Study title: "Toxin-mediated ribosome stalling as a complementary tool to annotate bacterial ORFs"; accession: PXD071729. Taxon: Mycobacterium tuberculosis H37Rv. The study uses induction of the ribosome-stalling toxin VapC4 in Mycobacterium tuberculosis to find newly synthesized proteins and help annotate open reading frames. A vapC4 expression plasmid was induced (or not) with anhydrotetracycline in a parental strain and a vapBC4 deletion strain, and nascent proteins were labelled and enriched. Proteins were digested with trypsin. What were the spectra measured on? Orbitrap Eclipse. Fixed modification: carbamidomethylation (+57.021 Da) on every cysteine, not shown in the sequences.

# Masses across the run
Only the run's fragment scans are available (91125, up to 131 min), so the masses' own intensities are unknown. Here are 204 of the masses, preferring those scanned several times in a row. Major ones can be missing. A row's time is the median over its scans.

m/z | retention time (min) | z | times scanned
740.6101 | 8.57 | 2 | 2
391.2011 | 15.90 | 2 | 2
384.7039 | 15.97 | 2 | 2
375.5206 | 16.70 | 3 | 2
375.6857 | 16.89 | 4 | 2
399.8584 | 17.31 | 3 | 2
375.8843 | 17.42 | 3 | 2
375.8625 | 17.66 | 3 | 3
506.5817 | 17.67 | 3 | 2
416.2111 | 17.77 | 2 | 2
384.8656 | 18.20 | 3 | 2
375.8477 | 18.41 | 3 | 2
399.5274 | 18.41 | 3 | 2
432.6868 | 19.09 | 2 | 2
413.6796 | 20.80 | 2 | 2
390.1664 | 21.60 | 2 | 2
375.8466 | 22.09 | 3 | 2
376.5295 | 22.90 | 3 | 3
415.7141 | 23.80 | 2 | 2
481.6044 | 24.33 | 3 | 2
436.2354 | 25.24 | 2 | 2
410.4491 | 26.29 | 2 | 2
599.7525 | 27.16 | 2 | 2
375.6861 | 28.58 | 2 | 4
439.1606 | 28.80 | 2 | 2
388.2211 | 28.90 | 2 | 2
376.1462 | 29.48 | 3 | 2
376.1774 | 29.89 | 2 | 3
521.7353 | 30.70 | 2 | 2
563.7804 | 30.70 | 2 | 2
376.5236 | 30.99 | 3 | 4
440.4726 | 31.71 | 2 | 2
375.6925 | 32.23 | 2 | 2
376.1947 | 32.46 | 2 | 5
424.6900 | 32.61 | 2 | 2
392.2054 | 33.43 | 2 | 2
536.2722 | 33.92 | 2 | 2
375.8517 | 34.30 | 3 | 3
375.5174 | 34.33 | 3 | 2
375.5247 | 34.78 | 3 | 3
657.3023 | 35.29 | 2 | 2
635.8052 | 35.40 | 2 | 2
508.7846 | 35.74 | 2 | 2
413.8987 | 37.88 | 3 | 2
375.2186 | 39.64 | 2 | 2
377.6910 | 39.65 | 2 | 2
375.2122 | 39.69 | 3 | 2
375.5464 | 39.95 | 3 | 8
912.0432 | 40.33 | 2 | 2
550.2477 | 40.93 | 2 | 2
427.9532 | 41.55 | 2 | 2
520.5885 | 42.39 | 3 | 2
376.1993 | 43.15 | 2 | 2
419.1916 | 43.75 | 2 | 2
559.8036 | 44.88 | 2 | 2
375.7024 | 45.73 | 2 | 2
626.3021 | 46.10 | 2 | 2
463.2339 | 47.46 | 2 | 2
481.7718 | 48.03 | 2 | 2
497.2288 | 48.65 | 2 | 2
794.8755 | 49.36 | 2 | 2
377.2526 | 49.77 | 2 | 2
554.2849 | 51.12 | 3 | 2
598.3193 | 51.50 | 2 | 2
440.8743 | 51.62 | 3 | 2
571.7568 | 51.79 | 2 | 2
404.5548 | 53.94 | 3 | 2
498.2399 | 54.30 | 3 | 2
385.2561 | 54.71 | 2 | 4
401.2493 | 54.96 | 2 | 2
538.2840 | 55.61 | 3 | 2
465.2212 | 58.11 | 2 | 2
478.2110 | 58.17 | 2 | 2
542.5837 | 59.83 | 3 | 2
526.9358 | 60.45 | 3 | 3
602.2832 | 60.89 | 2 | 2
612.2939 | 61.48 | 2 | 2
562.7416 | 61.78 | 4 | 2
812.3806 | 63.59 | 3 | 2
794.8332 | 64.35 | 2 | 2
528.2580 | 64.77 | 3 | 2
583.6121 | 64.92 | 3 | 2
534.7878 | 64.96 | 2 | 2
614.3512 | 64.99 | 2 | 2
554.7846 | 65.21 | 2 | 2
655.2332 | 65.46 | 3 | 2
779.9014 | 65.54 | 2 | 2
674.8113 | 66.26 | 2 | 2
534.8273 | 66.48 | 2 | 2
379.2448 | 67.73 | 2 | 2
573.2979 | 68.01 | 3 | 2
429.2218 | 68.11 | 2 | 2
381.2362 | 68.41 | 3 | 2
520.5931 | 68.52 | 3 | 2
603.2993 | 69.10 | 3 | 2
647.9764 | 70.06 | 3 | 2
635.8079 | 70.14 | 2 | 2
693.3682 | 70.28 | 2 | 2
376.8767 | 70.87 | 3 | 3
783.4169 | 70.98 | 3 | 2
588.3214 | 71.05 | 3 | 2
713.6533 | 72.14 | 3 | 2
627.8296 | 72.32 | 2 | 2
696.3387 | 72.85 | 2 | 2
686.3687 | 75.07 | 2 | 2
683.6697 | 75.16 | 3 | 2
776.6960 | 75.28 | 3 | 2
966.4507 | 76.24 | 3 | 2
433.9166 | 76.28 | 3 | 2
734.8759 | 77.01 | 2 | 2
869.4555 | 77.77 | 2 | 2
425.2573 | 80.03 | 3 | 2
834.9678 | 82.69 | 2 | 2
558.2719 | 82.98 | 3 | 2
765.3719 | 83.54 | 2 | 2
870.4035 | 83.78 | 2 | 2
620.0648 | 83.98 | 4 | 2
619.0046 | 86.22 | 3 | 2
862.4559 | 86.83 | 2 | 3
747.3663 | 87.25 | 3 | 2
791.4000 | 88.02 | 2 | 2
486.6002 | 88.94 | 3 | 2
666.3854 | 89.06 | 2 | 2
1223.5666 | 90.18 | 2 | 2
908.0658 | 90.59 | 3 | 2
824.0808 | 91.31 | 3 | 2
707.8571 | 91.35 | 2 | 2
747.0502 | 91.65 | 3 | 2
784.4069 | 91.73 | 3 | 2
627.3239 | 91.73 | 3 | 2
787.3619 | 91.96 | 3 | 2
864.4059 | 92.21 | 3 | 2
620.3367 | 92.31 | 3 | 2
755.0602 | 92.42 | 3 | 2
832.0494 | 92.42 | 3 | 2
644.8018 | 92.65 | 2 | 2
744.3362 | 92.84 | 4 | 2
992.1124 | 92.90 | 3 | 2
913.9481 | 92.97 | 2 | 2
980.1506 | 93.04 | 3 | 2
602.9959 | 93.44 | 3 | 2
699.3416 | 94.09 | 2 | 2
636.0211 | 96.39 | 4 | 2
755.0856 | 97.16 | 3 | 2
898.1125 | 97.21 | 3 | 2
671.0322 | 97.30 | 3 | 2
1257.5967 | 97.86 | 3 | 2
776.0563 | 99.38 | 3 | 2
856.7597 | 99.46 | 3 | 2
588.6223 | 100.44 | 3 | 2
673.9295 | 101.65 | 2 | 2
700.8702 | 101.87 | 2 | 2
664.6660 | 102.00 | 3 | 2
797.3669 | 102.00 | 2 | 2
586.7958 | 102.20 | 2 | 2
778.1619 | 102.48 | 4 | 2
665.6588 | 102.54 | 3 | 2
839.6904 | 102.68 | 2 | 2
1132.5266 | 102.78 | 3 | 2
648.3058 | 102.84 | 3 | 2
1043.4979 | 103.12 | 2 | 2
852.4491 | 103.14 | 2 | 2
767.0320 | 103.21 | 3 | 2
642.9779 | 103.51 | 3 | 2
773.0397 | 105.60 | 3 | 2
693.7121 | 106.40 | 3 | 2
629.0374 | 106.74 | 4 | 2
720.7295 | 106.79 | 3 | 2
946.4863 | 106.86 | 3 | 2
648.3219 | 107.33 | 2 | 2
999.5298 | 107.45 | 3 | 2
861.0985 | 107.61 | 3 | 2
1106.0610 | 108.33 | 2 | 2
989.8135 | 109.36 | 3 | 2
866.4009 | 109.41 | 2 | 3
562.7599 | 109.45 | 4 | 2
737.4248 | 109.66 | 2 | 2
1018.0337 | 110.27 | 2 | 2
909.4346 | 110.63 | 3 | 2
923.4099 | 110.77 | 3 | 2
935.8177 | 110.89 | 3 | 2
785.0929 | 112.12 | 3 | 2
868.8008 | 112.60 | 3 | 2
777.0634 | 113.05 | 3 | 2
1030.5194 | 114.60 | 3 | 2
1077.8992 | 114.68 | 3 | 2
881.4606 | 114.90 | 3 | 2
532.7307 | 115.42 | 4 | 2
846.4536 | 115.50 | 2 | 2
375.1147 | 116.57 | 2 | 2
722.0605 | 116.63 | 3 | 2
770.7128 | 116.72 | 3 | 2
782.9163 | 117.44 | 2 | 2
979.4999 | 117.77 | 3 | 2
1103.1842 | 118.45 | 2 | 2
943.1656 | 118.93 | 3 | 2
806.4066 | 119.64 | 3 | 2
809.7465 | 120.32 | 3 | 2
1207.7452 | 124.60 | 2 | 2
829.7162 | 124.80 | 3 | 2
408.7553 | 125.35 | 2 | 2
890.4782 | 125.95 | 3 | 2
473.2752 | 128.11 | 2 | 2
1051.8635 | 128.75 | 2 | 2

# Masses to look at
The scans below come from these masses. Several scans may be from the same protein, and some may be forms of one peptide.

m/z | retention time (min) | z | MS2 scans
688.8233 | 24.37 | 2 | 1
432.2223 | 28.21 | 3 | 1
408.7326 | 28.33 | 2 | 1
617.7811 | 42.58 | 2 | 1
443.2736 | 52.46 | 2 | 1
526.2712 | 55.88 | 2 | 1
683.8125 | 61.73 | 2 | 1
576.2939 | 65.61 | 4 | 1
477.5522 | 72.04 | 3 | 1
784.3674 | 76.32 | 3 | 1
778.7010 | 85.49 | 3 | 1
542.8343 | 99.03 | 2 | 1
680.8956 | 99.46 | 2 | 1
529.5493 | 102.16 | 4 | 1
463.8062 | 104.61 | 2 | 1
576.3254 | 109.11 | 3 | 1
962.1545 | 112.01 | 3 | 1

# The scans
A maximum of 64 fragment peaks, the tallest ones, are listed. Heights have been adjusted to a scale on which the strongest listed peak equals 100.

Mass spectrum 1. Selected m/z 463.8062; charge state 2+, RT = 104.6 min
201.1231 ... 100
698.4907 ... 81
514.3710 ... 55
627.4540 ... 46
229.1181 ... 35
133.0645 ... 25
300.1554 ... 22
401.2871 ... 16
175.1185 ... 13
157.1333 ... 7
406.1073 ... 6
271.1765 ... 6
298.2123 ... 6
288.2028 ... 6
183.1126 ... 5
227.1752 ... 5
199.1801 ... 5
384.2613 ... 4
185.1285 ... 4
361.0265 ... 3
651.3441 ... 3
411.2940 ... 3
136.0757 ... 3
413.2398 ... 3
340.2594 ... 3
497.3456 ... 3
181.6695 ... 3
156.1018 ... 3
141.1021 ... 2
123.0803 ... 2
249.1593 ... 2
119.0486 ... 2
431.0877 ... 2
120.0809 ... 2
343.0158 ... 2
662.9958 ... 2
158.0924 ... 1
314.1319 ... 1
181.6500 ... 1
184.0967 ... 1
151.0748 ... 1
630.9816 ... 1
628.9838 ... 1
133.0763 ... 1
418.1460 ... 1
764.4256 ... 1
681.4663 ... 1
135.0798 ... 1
What each peak is: y1 175.12 | y2 288.20 | y3 401.29 | y4 514.37 | y5 627.45 | y6 698.49 | b2 229.12 | b3 300.16 | b4 413.24 | y1-NH3 158.09 | y2-NH3 271.18 | y3-NH3 384.26 | y4-NH3 497.35 | y6-NH3 681.47 | a2 201.12 | internal LA-CO 157.13 | internal LA 185.13 | internal IL-CO 199.18 | internal IL 227.18 | internal LAI 298.21 | internal ILL 340.26 | internal LAIL 411.29
Rank 1: DLAILLLR
How sure: confident
From: Intracellular chorismate mutase (Rv0948c, P9WIC1)

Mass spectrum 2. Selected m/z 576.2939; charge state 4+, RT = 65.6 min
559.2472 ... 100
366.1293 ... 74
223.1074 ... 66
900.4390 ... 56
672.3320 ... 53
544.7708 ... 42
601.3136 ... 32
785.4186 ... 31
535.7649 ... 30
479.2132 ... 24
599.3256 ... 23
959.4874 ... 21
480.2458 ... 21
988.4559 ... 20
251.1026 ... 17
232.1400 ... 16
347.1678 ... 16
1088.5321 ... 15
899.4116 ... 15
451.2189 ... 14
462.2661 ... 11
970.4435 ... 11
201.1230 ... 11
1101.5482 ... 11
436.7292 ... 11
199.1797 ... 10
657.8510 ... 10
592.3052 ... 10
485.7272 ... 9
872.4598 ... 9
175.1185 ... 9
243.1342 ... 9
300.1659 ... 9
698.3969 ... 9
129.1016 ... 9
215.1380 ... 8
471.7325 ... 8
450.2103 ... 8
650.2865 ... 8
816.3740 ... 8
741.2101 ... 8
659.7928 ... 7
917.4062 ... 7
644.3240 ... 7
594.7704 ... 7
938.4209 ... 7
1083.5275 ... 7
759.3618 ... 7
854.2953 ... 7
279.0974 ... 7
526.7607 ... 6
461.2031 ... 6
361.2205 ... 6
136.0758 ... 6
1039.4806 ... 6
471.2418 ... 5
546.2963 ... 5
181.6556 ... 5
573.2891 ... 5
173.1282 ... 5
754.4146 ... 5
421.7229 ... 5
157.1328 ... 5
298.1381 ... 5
What each peak is: y1 175.12 | y3 361.22 | y4 462.27 | y5 599.33 | y5++ 300.17 | y6 698.40 | y7 785.42 | y8 872.46 | y8++ 436.73 | y9 959.49 | y9++ 480.25 | y10 1088.53 | y10++ 544.77 | y11++ 601.31 | y12++ 657.85 | b5 573.29 | b6 644.32 | b7 759.36 | b8 816.37 | b9 917.41 | b10 988.46 | b11 1101.55 | b13++ 672.33 | y9-H2O++ 471.24 | y9-NH3++ 471.73 | y10-H2O++ 535.76 | y11-H2O++ 592.31 | b9-H2O 899.41 | b9-H2O++ 450.21 | b10-H2O 970.44 | b10-H2O++ 485.73 | b11-H2O 1083.53 | internal IE-CO 215.14 | internal IE 243.13
Rank 1: KLDSEADGTALIESSSVHTSVR
How sure: confident
From: Exopolyphosphatase 1 (ppx1, P9WHV5)
Probable co-eluting peptide: SYDILPDDGR (2+), giving y2 232.14 | b2 251.10 | y3 347.17 | b3 366.13 | b4 479.21 | y5 559.25 | y8 900.44

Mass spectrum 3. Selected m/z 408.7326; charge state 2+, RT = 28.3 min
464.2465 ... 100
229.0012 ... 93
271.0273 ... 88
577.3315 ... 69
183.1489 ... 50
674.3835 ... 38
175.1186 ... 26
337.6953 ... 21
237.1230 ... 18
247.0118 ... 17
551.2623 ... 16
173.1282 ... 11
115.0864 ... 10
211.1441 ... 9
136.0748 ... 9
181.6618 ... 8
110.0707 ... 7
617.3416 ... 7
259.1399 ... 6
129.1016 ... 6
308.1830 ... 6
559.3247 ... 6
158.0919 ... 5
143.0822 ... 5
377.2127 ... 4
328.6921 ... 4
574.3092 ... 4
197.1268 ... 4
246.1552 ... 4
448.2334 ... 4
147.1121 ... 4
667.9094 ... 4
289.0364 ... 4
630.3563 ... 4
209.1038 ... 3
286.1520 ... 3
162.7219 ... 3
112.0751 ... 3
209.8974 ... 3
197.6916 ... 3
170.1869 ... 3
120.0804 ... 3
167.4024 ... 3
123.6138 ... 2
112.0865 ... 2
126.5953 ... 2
What each peak is: y1 175.12 | y3 377.21 | y4 464.25 | y5 577.33 | y6 674.38 | y6++ 337.70 | b2 143.08 | y1-NH3 158.09 | y2-NH3 259.14 | y5-H2O 559.32 | y6-H2O++ 328.69 | a2 115.09 | internal PL-CO 183.15 | internal PL 211.14 | imm. R-NH3 112.09
Rank 1: AAPLSTTR
How sure: confident
From: PPE family protein PPE52 (PPE52, I6X6H8)

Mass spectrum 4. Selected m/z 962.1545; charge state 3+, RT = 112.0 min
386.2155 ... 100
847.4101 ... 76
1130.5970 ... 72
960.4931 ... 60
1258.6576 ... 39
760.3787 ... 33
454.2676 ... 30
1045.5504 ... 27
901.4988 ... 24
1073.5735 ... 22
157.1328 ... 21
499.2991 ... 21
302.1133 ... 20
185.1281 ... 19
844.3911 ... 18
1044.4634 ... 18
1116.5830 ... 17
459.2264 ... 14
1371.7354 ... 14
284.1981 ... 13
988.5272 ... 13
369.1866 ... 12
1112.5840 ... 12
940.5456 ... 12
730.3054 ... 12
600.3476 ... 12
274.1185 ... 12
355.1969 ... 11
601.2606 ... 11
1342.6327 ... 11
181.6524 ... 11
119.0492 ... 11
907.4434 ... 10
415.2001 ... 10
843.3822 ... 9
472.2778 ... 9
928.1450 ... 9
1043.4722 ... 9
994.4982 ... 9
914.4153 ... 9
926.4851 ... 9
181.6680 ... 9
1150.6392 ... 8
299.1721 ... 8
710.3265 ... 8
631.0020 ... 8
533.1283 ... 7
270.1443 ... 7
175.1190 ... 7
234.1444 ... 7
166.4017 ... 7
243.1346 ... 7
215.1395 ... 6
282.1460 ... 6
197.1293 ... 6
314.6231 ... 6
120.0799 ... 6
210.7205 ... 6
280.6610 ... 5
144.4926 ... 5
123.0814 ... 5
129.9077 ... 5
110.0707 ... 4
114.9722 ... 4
What each peak is: y2 234.14 | y9 901.50 | y10 988.53 | y11 1045.55 | y12 1116.58 | b2 302.11 | b3 415.20 | b5 601.26 | b6 730.31 | b7 843.38 | b8 914.42 | b9 1043.47 | a2 274.12
Rank 1: DWLDAELAEPSVTVLEAGSPDLAVATSK
How sure: probable
From: Exopolyphosphatase 1 (ppx1, P9WHV5)

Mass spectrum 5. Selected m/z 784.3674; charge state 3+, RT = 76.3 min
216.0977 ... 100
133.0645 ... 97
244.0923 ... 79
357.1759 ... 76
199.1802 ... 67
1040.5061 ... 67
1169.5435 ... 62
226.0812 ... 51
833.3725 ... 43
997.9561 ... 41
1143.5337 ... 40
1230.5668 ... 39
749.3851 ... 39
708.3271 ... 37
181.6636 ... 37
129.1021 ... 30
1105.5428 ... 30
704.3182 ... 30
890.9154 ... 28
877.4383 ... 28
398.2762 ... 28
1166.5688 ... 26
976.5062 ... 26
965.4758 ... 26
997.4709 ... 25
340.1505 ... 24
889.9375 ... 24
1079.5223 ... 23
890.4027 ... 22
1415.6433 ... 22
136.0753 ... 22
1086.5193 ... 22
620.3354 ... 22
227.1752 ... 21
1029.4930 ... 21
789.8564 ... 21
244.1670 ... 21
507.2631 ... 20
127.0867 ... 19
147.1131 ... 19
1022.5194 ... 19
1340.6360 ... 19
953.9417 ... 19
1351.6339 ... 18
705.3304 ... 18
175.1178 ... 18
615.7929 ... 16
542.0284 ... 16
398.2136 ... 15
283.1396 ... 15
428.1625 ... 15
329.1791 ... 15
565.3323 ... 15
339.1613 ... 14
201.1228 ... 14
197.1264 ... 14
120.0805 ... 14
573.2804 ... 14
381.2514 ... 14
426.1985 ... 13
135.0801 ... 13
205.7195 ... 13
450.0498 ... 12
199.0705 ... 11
What each peak is: y1 147.11 | y5 704.32 | y8 1029.49 | y9 1086.52 | y10 1143.53 | y11 1230.57 | y11++ 615.79 | y13 1415.64 | y13++ 708.33 | y14++ 789.86 | y15++ 833.37 | y17++ 953.94 | y18++ 997.47 | b2 244.09 | b3 357.18 | y1-H2O 129.10 | y11-CH4SO 1166.57 | b2-H2O 226.08 | b3-H2O 339.16 | b3-NH3 340.15 | b4-H2O 426.20 | a2 216.10 | a3 329.18 | internal LS 201.12 | imm. Y 136.08
Rank 1: NELSQISYGQSGGPLDCHLM(+15.99)K isolated at M+1
How sure: confident
From: Serine/threonine protein phosphatase PstP (pstP, P9WHW5)

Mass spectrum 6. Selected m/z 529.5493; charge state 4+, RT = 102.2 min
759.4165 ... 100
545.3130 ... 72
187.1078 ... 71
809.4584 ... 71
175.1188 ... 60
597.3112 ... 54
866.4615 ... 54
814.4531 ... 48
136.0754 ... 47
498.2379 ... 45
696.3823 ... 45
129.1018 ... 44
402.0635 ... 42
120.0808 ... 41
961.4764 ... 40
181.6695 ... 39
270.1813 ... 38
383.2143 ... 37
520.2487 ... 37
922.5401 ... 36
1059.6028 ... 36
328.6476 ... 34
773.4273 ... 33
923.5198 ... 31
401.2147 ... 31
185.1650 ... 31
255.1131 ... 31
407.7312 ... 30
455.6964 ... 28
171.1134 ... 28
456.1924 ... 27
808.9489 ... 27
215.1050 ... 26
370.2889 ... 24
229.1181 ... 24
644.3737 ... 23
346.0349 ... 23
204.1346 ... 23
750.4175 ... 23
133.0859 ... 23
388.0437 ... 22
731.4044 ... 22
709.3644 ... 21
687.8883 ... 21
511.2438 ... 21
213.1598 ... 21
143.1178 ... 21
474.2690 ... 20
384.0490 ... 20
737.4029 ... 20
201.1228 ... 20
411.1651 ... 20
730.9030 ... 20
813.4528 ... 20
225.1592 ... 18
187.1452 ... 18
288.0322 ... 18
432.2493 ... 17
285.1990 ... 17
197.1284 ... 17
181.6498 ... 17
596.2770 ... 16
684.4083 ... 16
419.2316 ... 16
What each peak is: y1 175.12 | y3 383.21 | y4 498.24 | y5 597.31 | y6 696.38 | y7 809.46 | y8 922.54 | y9 1059.60 | y13++ 730.90 | y14++ 759.42 | y15++ 808.95 | y16++ 866.46 | b2 171.11 | b3 270.18 | y14-H2O++ 750.42 | a2 143.12 | y13++ iso1 731.40
Rank 1: LGVLDVGSNTVHLLVVDAHR isolated at M+1
How sure: confident
From: Exopolyphosphatase 1 (ppx1, P9WHV5)

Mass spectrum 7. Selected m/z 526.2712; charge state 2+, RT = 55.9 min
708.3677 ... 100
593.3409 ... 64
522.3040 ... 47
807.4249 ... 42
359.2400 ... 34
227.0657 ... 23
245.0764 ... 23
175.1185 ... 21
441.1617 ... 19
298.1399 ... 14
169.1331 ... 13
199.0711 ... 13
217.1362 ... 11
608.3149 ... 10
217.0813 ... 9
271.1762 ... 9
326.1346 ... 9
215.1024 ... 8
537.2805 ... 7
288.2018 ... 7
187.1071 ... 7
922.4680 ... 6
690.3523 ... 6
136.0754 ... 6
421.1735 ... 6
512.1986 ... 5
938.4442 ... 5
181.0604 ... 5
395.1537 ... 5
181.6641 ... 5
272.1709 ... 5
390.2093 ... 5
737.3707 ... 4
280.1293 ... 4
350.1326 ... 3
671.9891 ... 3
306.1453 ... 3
What each peak is: y1 175.12 | y4 390.21 | y5 537.28 | y6 608.31 | y8 807.42 | y9 938.44 | a2 217.14
Rank 1: LMAQAFGASR
How sure: confident
From: S-adenosylmethionine-dependent methyltransferase Rv2258c (Rv2258c, O53532)
Probable co-eluting peptide: EDVDAYALR (2+), giving b2 245.08 | y2 288.20 | y3 359.24 | y4 522.30 | y5 593.34 | y6 708.37 | y8 922.47

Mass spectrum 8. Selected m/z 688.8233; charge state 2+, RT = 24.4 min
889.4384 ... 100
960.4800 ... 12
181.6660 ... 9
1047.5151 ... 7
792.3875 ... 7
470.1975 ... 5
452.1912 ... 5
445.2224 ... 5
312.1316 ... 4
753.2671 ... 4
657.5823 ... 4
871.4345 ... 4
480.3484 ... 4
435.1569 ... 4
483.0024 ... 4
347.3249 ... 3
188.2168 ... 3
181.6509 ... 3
What each peak is: y8 792.39 | y9 889.44 | y9++ 445.22 | y10 960.48 | y11 1047.52 | y9-H2O 871.43 | b4-H2O 312.13 | b6-H2O 470.20
Rank 1: GGTNSAPGTATESAR
How sure: probable
From: PPE family protein PPE52 (PPE52, I6X6H8)

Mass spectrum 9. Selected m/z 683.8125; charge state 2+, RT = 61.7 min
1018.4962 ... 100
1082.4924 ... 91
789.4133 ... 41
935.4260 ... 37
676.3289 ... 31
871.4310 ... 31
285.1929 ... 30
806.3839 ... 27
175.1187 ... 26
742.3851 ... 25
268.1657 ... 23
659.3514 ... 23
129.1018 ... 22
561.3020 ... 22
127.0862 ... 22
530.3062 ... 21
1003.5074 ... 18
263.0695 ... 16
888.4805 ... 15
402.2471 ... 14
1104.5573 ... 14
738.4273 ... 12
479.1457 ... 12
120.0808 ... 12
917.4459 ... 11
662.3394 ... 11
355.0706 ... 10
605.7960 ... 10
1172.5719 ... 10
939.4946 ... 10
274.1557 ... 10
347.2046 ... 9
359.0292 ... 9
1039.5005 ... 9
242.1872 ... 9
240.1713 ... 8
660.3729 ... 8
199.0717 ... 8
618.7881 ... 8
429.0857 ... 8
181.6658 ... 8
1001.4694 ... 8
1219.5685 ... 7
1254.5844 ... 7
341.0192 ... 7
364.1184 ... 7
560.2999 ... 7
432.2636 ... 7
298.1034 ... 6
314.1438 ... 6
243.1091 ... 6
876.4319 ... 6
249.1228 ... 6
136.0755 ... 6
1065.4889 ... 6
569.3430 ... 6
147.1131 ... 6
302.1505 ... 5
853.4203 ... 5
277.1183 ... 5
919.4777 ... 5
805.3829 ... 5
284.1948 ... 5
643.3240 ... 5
What each peak is: y1 175.12 | y3 347.20 | y5 561.30 | y6 676.33 | y7 789.41 | y8 888.48 | y9 1003.51 | y10 1104.56 | b2 263.07 | b3 364.12 | b4 479.15 | b2-CH4SO 199.07
Rank 1: M(+15.99)DTDVLDVDTAR
How sure: confident
From: UPF0047 protein Rv2556c (Rv2556c, P9WFP9)

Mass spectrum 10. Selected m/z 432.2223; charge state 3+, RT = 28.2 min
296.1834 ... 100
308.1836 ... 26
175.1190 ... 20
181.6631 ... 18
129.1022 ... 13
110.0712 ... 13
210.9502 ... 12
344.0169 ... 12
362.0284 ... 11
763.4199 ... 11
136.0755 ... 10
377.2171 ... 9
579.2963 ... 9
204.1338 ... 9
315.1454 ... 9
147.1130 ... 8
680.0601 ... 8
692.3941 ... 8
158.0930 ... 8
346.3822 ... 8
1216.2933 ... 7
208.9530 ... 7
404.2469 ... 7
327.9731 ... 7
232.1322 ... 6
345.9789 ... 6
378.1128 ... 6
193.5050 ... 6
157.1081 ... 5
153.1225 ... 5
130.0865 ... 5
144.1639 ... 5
What each peak is: no assignments
Rank 1: unidentified

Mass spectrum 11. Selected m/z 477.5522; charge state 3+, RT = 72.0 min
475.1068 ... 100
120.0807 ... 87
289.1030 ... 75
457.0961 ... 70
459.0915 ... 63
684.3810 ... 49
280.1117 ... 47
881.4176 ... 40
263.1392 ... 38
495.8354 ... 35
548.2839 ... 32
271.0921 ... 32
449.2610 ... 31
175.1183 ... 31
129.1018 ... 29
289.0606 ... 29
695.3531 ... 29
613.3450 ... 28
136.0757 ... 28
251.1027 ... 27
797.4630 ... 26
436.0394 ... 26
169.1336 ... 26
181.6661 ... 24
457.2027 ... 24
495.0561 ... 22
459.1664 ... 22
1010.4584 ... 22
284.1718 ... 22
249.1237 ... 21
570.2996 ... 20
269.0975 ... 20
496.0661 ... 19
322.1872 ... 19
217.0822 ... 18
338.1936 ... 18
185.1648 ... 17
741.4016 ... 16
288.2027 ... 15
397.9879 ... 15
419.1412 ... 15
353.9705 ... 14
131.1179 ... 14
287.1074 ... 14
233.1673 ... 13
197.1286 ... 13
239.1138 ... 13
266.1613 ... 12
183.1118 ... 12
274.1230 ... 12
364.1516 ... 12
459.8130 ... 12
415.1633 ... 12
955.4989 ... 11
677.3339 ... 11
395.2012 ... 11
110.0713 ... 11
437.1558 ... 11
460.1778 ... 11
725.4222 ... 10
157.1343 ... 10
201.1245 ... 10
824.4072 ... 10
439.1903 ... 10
What each peak is: y2 284.17 | y4 548.28 | y5 695.35 | y7 881.42 | y8 1010.46 | b2 274.12 | y1-H2O 129.10 | y2-H2O 266.16 | imm. H 110.07 | imm. F 120.08 | imm. Y 136.08
Rank 1: LCFEGEFYTHK
How sure: confident
From: Uncharacterized protein Rv1360 (Rv1360, P9WM03)

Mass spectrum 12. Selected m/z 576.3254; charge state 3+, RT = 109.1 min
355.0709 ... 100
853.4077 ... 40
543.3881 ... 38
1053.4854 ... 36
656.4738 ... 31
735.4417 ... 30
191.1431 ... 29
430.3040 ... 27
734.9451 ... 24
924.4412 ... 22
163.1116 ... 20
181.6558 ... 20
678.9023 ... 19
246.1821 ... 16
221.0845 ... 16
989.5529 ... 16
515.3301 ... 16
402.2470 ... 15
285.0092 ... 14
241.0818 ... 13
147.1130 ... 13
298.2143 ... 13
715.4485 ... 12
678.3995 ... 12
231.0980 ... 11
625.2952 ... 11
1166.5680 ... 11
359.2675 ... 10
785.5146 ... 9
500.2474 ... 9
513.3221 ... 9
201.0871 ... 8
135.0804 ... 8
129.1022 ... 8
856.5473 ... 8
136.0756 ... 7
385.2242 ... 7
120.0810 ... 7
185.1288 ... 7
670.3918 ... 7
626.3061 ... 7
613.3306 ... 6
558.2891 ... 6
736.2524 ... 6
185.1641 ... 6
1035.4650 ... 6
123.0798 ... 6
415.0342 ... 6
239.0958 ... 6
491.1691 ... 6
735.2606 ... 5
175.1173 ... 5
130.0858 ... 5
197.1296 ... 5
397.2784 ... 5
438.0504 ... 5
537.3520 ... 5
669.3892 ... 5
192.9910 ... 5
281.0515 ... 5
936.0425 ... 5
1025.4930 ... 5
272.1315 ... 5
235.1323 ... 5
What each peak is: y1 147.11 | y2 246.18 | y3 359.27 | y4 430.30 | y5 543.39 | y6 656.47 | y7 785.51 | y8 856.55 | y12++ 678.40 | y13++ 734.95 | y1-H2O 129.10 | y1-NH3 130.09 | y12-H2O++ 669.39 | b2-H2O 241.08 | b5-H2O 625.30 | b7-H2O 853.41 | b8-H2O 924.44 | b9-H2O 1053.49 | b10-H2O 1166.57 | a2 231.10 | internal ILA 298.21 | internal DRLD 500.25 | y13++ iso1 735.44
Rank 1: EEIDRLDAEILALVK
How sure: confident
From: Intracellular chorismate mutase (Rv0948c, P9WIC1)

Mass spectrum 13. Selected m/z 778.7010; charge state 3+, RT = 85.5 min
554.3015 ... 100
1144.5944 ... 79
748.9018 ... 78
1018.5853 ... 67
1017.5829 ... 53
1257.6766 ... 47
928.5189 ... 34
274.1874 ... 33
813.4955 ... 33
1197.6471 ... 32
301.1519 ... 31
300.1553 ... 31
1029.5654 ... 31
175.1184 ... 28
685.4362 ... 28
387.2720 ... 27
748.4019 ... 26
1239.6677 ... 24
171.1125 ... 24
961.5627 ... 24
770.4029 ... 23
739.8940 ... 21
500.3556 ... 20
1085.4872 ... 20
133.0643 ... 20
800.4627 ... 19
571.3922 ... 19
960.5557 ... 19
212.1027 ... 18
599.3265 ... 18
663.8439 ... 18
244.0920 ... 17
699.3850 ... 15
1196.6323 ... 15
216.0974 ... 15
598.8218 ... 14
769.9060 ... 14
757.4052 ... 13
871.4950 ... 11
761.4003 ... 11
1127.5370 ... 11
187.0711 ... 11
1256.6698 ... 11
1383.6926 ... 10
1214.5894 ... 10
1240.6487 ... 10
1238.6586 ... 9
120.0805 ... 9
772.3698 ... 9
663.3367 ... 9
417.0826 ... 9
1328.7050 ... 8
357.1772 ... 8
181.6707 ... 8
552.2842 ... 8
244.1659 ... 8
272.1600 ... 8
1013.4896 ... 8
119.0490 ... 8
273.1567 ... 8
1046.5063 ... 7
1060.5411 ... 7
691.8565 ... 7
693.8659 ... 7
What each peak is: y8 1013.49 | y10 1127.54 | y11 1214.59 | b2 244.09 | b3 357.18 | b7 772.37 | b20-H2O++ 1085.49 | a2 216.10
Rank 1: NELSQISYGQSGGPLDCHLMK
How sure: probable
From: Serine/threonine protein phosphatase PstP (pstP, P9WHW5)

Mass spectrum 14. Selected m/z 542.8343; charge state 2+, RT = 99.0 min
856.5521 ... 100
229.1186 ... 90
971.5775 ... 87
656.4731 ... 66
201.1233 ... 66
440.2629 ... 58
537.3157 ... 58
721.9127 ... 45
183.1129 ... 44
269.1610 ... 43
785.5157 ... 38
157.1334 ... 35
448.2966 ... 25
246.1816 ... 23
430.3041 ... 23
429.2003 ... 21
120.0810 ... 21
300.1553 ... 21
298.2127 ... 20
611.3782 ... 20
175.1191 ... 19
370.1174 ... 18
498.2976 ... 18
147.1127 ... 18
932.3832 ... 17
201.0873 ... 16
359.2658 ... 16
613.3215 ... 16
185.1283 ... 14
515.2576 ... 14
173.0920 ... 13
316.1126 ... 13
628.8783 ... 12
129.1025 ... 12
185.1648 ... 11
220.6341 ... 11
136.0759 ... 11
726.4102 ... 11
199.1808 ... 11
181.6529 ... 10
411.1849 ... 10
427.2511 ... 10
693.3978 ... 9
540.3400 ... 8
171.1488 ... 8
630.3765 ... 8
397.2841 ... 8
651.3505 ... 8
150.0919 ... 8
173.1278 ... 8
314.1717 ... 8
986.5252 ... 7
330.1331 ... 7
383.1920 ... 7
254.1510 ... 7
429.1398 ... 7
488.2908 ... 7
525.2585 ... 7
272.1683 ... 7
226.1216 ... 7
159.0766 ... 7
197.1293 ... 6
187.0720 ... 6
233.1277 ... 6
Compared with scan 12, the neutral mass is about 642.30 Da lighter. The peaks in common include that scan's y1, y2, y3, y4, y6, y7 and y8.
What each peak is: y1 147.11 | y2 246.18 | y3 359.27 | y4 430.30 | y6 656.47 | y7 785.52 | y8 856.55 | y9 971.58 | b2 229.12 | b3 300.16 | b4 429.20 | b7 726.41 | y1-H2O 129.10 | b4-H2O 411.18 | a2 201.12 | internal LA-CO 157.13 | internal DA-CO 159.08 | internal AE-CO 173.09 | internal LA 185.13 | internal DA 187.07 | internal AE 201.09 | internal ILA 298.21 | internal AEI 314.17 | internal DAE 316.11 | internal LALV 397.28
Rank 1: LDAEILALVK
How sure: confident
From: Intracellular chorismate mutase (Rv0948c, P9WIC1)

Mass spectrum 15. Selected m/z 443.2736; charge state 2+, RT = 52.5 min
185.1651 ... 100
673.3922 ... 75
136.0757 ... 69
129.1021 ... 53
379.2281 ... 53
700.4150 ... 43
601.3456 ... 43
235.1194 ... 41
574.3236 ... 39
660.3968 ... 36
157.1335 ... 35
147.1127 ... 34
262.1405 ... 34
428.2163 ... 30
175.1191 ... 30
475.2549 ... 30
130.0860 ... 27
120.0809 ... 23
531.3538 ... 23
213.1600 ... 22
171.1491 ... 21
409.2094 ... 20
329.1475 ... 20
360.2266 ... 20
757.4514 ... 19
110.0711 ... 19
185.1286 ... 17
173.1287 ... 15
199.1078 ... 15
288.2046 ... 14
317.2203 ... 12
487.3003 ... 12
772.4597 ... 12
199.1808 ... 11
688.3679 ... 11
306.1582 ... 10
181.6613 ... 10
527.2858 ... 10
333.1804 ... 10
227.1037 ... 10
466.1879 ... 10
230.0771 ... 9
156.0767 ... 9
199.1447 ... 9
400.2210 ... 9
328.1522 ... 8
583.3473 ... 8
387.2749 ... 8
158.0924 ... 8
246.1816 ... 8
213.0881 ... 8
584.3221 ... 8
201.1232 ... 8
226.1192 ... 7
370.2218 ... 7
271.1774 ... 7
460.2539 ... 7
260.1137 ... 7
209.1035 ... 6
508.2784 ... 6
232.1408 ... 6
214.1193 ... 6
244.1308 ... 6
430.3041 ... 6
What each peak is: y1 147.11 | y2 246.18 | y3 360.23 | y4 475.25 | y5 574.32 | y6 673.39 | y7 772.46 | b2 213.16 | y1-H2O 129.10 | y1-NH3 130.09 | a2 185.17 | internal VDN 329.15 | internal VVDN 428.22
Rank 1: LVVVDNVK
How sure: confident
From: Cytokinin riboside 5'-monophosphate phosphoribohydrolase (log, O05306)
Probable co-eluting peptide: GAPETLGLK (2+), giving b3 226.12 | y3 317.22 | y4 430.30 | y5 531.35 | y6 660.40 | y7 757.45

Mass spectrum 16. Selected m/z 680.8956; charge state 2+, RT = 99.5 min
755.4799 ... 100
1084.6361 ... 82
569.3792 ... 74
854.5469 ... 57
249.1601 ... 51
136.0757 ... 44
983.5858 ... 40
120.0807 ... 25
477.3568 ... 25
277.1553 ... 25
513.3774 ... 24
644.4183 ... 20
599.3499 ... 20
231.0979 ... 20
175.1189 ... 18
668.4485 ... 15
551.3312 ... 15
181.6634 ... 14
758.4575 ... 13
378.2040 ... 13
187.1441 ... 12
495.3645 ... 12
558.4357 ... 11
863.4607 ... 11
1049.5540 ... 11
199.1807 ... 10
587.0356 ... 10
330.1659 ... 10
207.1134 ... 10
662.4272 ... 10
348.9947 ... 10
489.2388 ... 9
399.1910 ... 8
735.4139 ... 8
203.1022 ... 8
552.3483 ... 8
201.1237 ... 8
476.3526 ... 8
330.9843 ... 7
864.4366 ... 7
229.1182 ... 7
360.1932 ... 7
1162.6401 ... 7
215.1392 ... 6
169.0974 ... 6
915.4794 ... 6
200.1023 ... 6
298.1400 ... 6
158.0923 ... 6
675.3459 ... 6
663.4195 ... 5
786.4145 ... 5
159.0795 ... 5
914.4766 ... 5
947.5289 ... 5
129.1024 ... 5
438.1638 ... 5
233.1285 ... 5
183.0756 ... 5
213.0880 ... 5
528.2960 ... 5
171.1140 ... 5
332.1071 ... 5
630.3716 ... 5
What each peak is: y1 175.12 | y5 569.38 | y6 668.45 | y7 755.48 | y8 854.55 | y9 983.59 | y10 1084.64 | b2 277.16 | b3 378.20 | y1-NH3 158.09 | y5-NH3 552.35 | b3-H2O 360.19 | b4-H2O 489.24 | b6-H2O 675.35 | a2 249.16 | internal PA 169.10 | internal LT-CO 187.14 | internal EV-CO 201.12 | internal TE-CO 203.10 | internal TE-H2O 213.09 | internal LT 215.14 | internal EV 229.12 | internal TE 231.10 | internal TEV 330.17 | imm. Y 136.08
Rank 1: YLTEVSVPALLR
How sure: confident
From: Uncharacterized protein Rv1360 (Rv1360, P9WM03)

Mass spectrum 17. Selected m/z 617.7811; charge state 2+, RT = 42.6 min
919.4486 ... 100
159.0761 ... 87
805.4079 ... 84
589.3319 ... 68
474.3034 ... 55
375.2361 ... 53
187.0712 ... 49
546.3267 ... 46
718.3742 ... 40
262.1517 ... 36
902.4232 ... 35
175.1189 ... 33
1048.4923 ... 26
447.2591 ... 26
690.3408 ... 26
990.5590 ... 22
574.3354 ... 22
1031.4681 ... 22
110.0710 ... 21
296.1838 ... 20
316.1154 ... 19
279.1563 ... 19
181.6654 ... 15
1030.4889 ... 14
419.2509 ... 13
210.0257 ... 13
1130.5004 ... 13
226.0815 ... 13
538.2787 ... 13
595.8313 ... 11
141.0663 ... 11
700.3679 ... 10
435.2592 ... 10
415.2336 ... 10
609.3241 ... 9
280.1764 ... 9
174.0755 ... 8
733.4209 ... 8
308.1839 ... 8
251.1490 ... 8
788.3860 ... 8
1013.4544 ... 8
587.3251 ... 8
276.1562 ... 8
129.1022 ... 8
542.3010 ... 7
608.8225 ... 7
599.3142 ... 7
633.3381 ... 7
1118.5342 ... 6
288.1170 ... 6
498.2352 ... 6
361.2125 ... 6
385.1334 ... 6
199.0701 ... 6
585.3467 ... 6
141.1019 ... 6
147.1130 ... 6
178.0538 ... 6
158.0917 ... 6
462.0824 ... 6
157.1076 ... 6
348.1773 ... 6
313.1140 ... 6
What each peak is: y1 175.12 | y2 262.15 | y3 375.24 | y4 474.30 | y5 589.33 | y6 718.37 | y7 805.41 | y8 919.45 | y9 1048.49 | b2 187.07 | b3 316.12 | y1-H2O 157.11 | y1-NH3 158.09 | y6-H2O 700.37 | y7-NH3 788.39 | y8-NH3 902.42 | y9-H2O 1030.49 | y9-NH3 1031.47 | a2 159.08 | a3 288.12
Rank 1: DAENSEDVLSR
How sure: confident
From: Exopolyphosphatase 1 (ppx1, P9WHV5)

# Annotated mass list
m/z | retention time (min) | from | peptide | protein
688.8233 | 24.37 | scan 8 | GGTNSAPGTATESAR | PPE52
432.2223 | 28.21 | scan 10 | unassigned | -
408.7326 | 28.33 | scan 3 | AAPLSTTR | PPE52
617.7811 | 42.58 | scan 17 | DAENSEDVLSR | ppx1
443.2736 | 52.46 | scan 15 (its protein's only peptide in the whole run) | LVVVDNVK | log (rests on one peptide)
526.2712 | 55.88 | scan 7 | LMAQAFGASR | Rv2258c
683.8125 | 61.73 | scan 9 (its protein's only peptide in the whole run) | M(+15.99)DTDVLDVDTAR | Rv2556c (rests on one peptide)
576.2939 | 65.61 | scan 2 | KLDSEADGTALIESSSVHTSVR | ppx1
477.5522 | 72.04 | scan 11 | LCFEGEFYTHK | Rv1360
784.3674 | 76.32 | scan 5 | NELSQISYGQSGGPLDCHLM(+15.99)K isolated at M+1 | pstP
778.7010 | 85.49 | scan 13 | NELSQISYGQSGGPLDCHLMK | pstP
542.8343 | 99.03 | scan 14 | LDAEILALVK | Rv0948c
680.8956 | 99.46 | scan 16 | YLTEVSVPALLR | Rv1360
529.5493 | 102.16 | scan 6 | LGVLDVGSNTVHLLVVDAHR isolated at M+1 | ppx1
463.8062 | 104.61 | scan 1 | DLAILLLR | Rv0948c
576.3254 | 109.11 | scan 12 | EEIDRLDAEILALVK | Rv0948c
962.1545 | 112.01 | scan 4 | DWLDAELAEPSVTVLEAGSPDLAVATSK | ppx1

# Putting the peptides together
- Scans 1, 12 and 14: 3 peptides of Intracellular chorismate mutase (Rv0948c, P9WIC1). These scans cover residues 34-48 and 90-97 of its 105 residues.
- Scans 2, 4, 6 and 17: 4 peptides of Exopolyphosphatase 1 (ppx1, P9WHV5). These scans cover residues 3-22, 85-95, 184-211 and 303-324 of its 344 residues.
- Scans 3 and 8: 2 peptides of PPE family protein PPE52 (PPE52, I6X6H8). These scans cover residues 291-305 and 343-350 of its 409 residues.
- Scans 11 and 16: 2 peptides of Uncharacterized protein Rv1360 (Rv1360, P9WM03). These scans cover residues 137-147 and 195-206 of its 340 residues.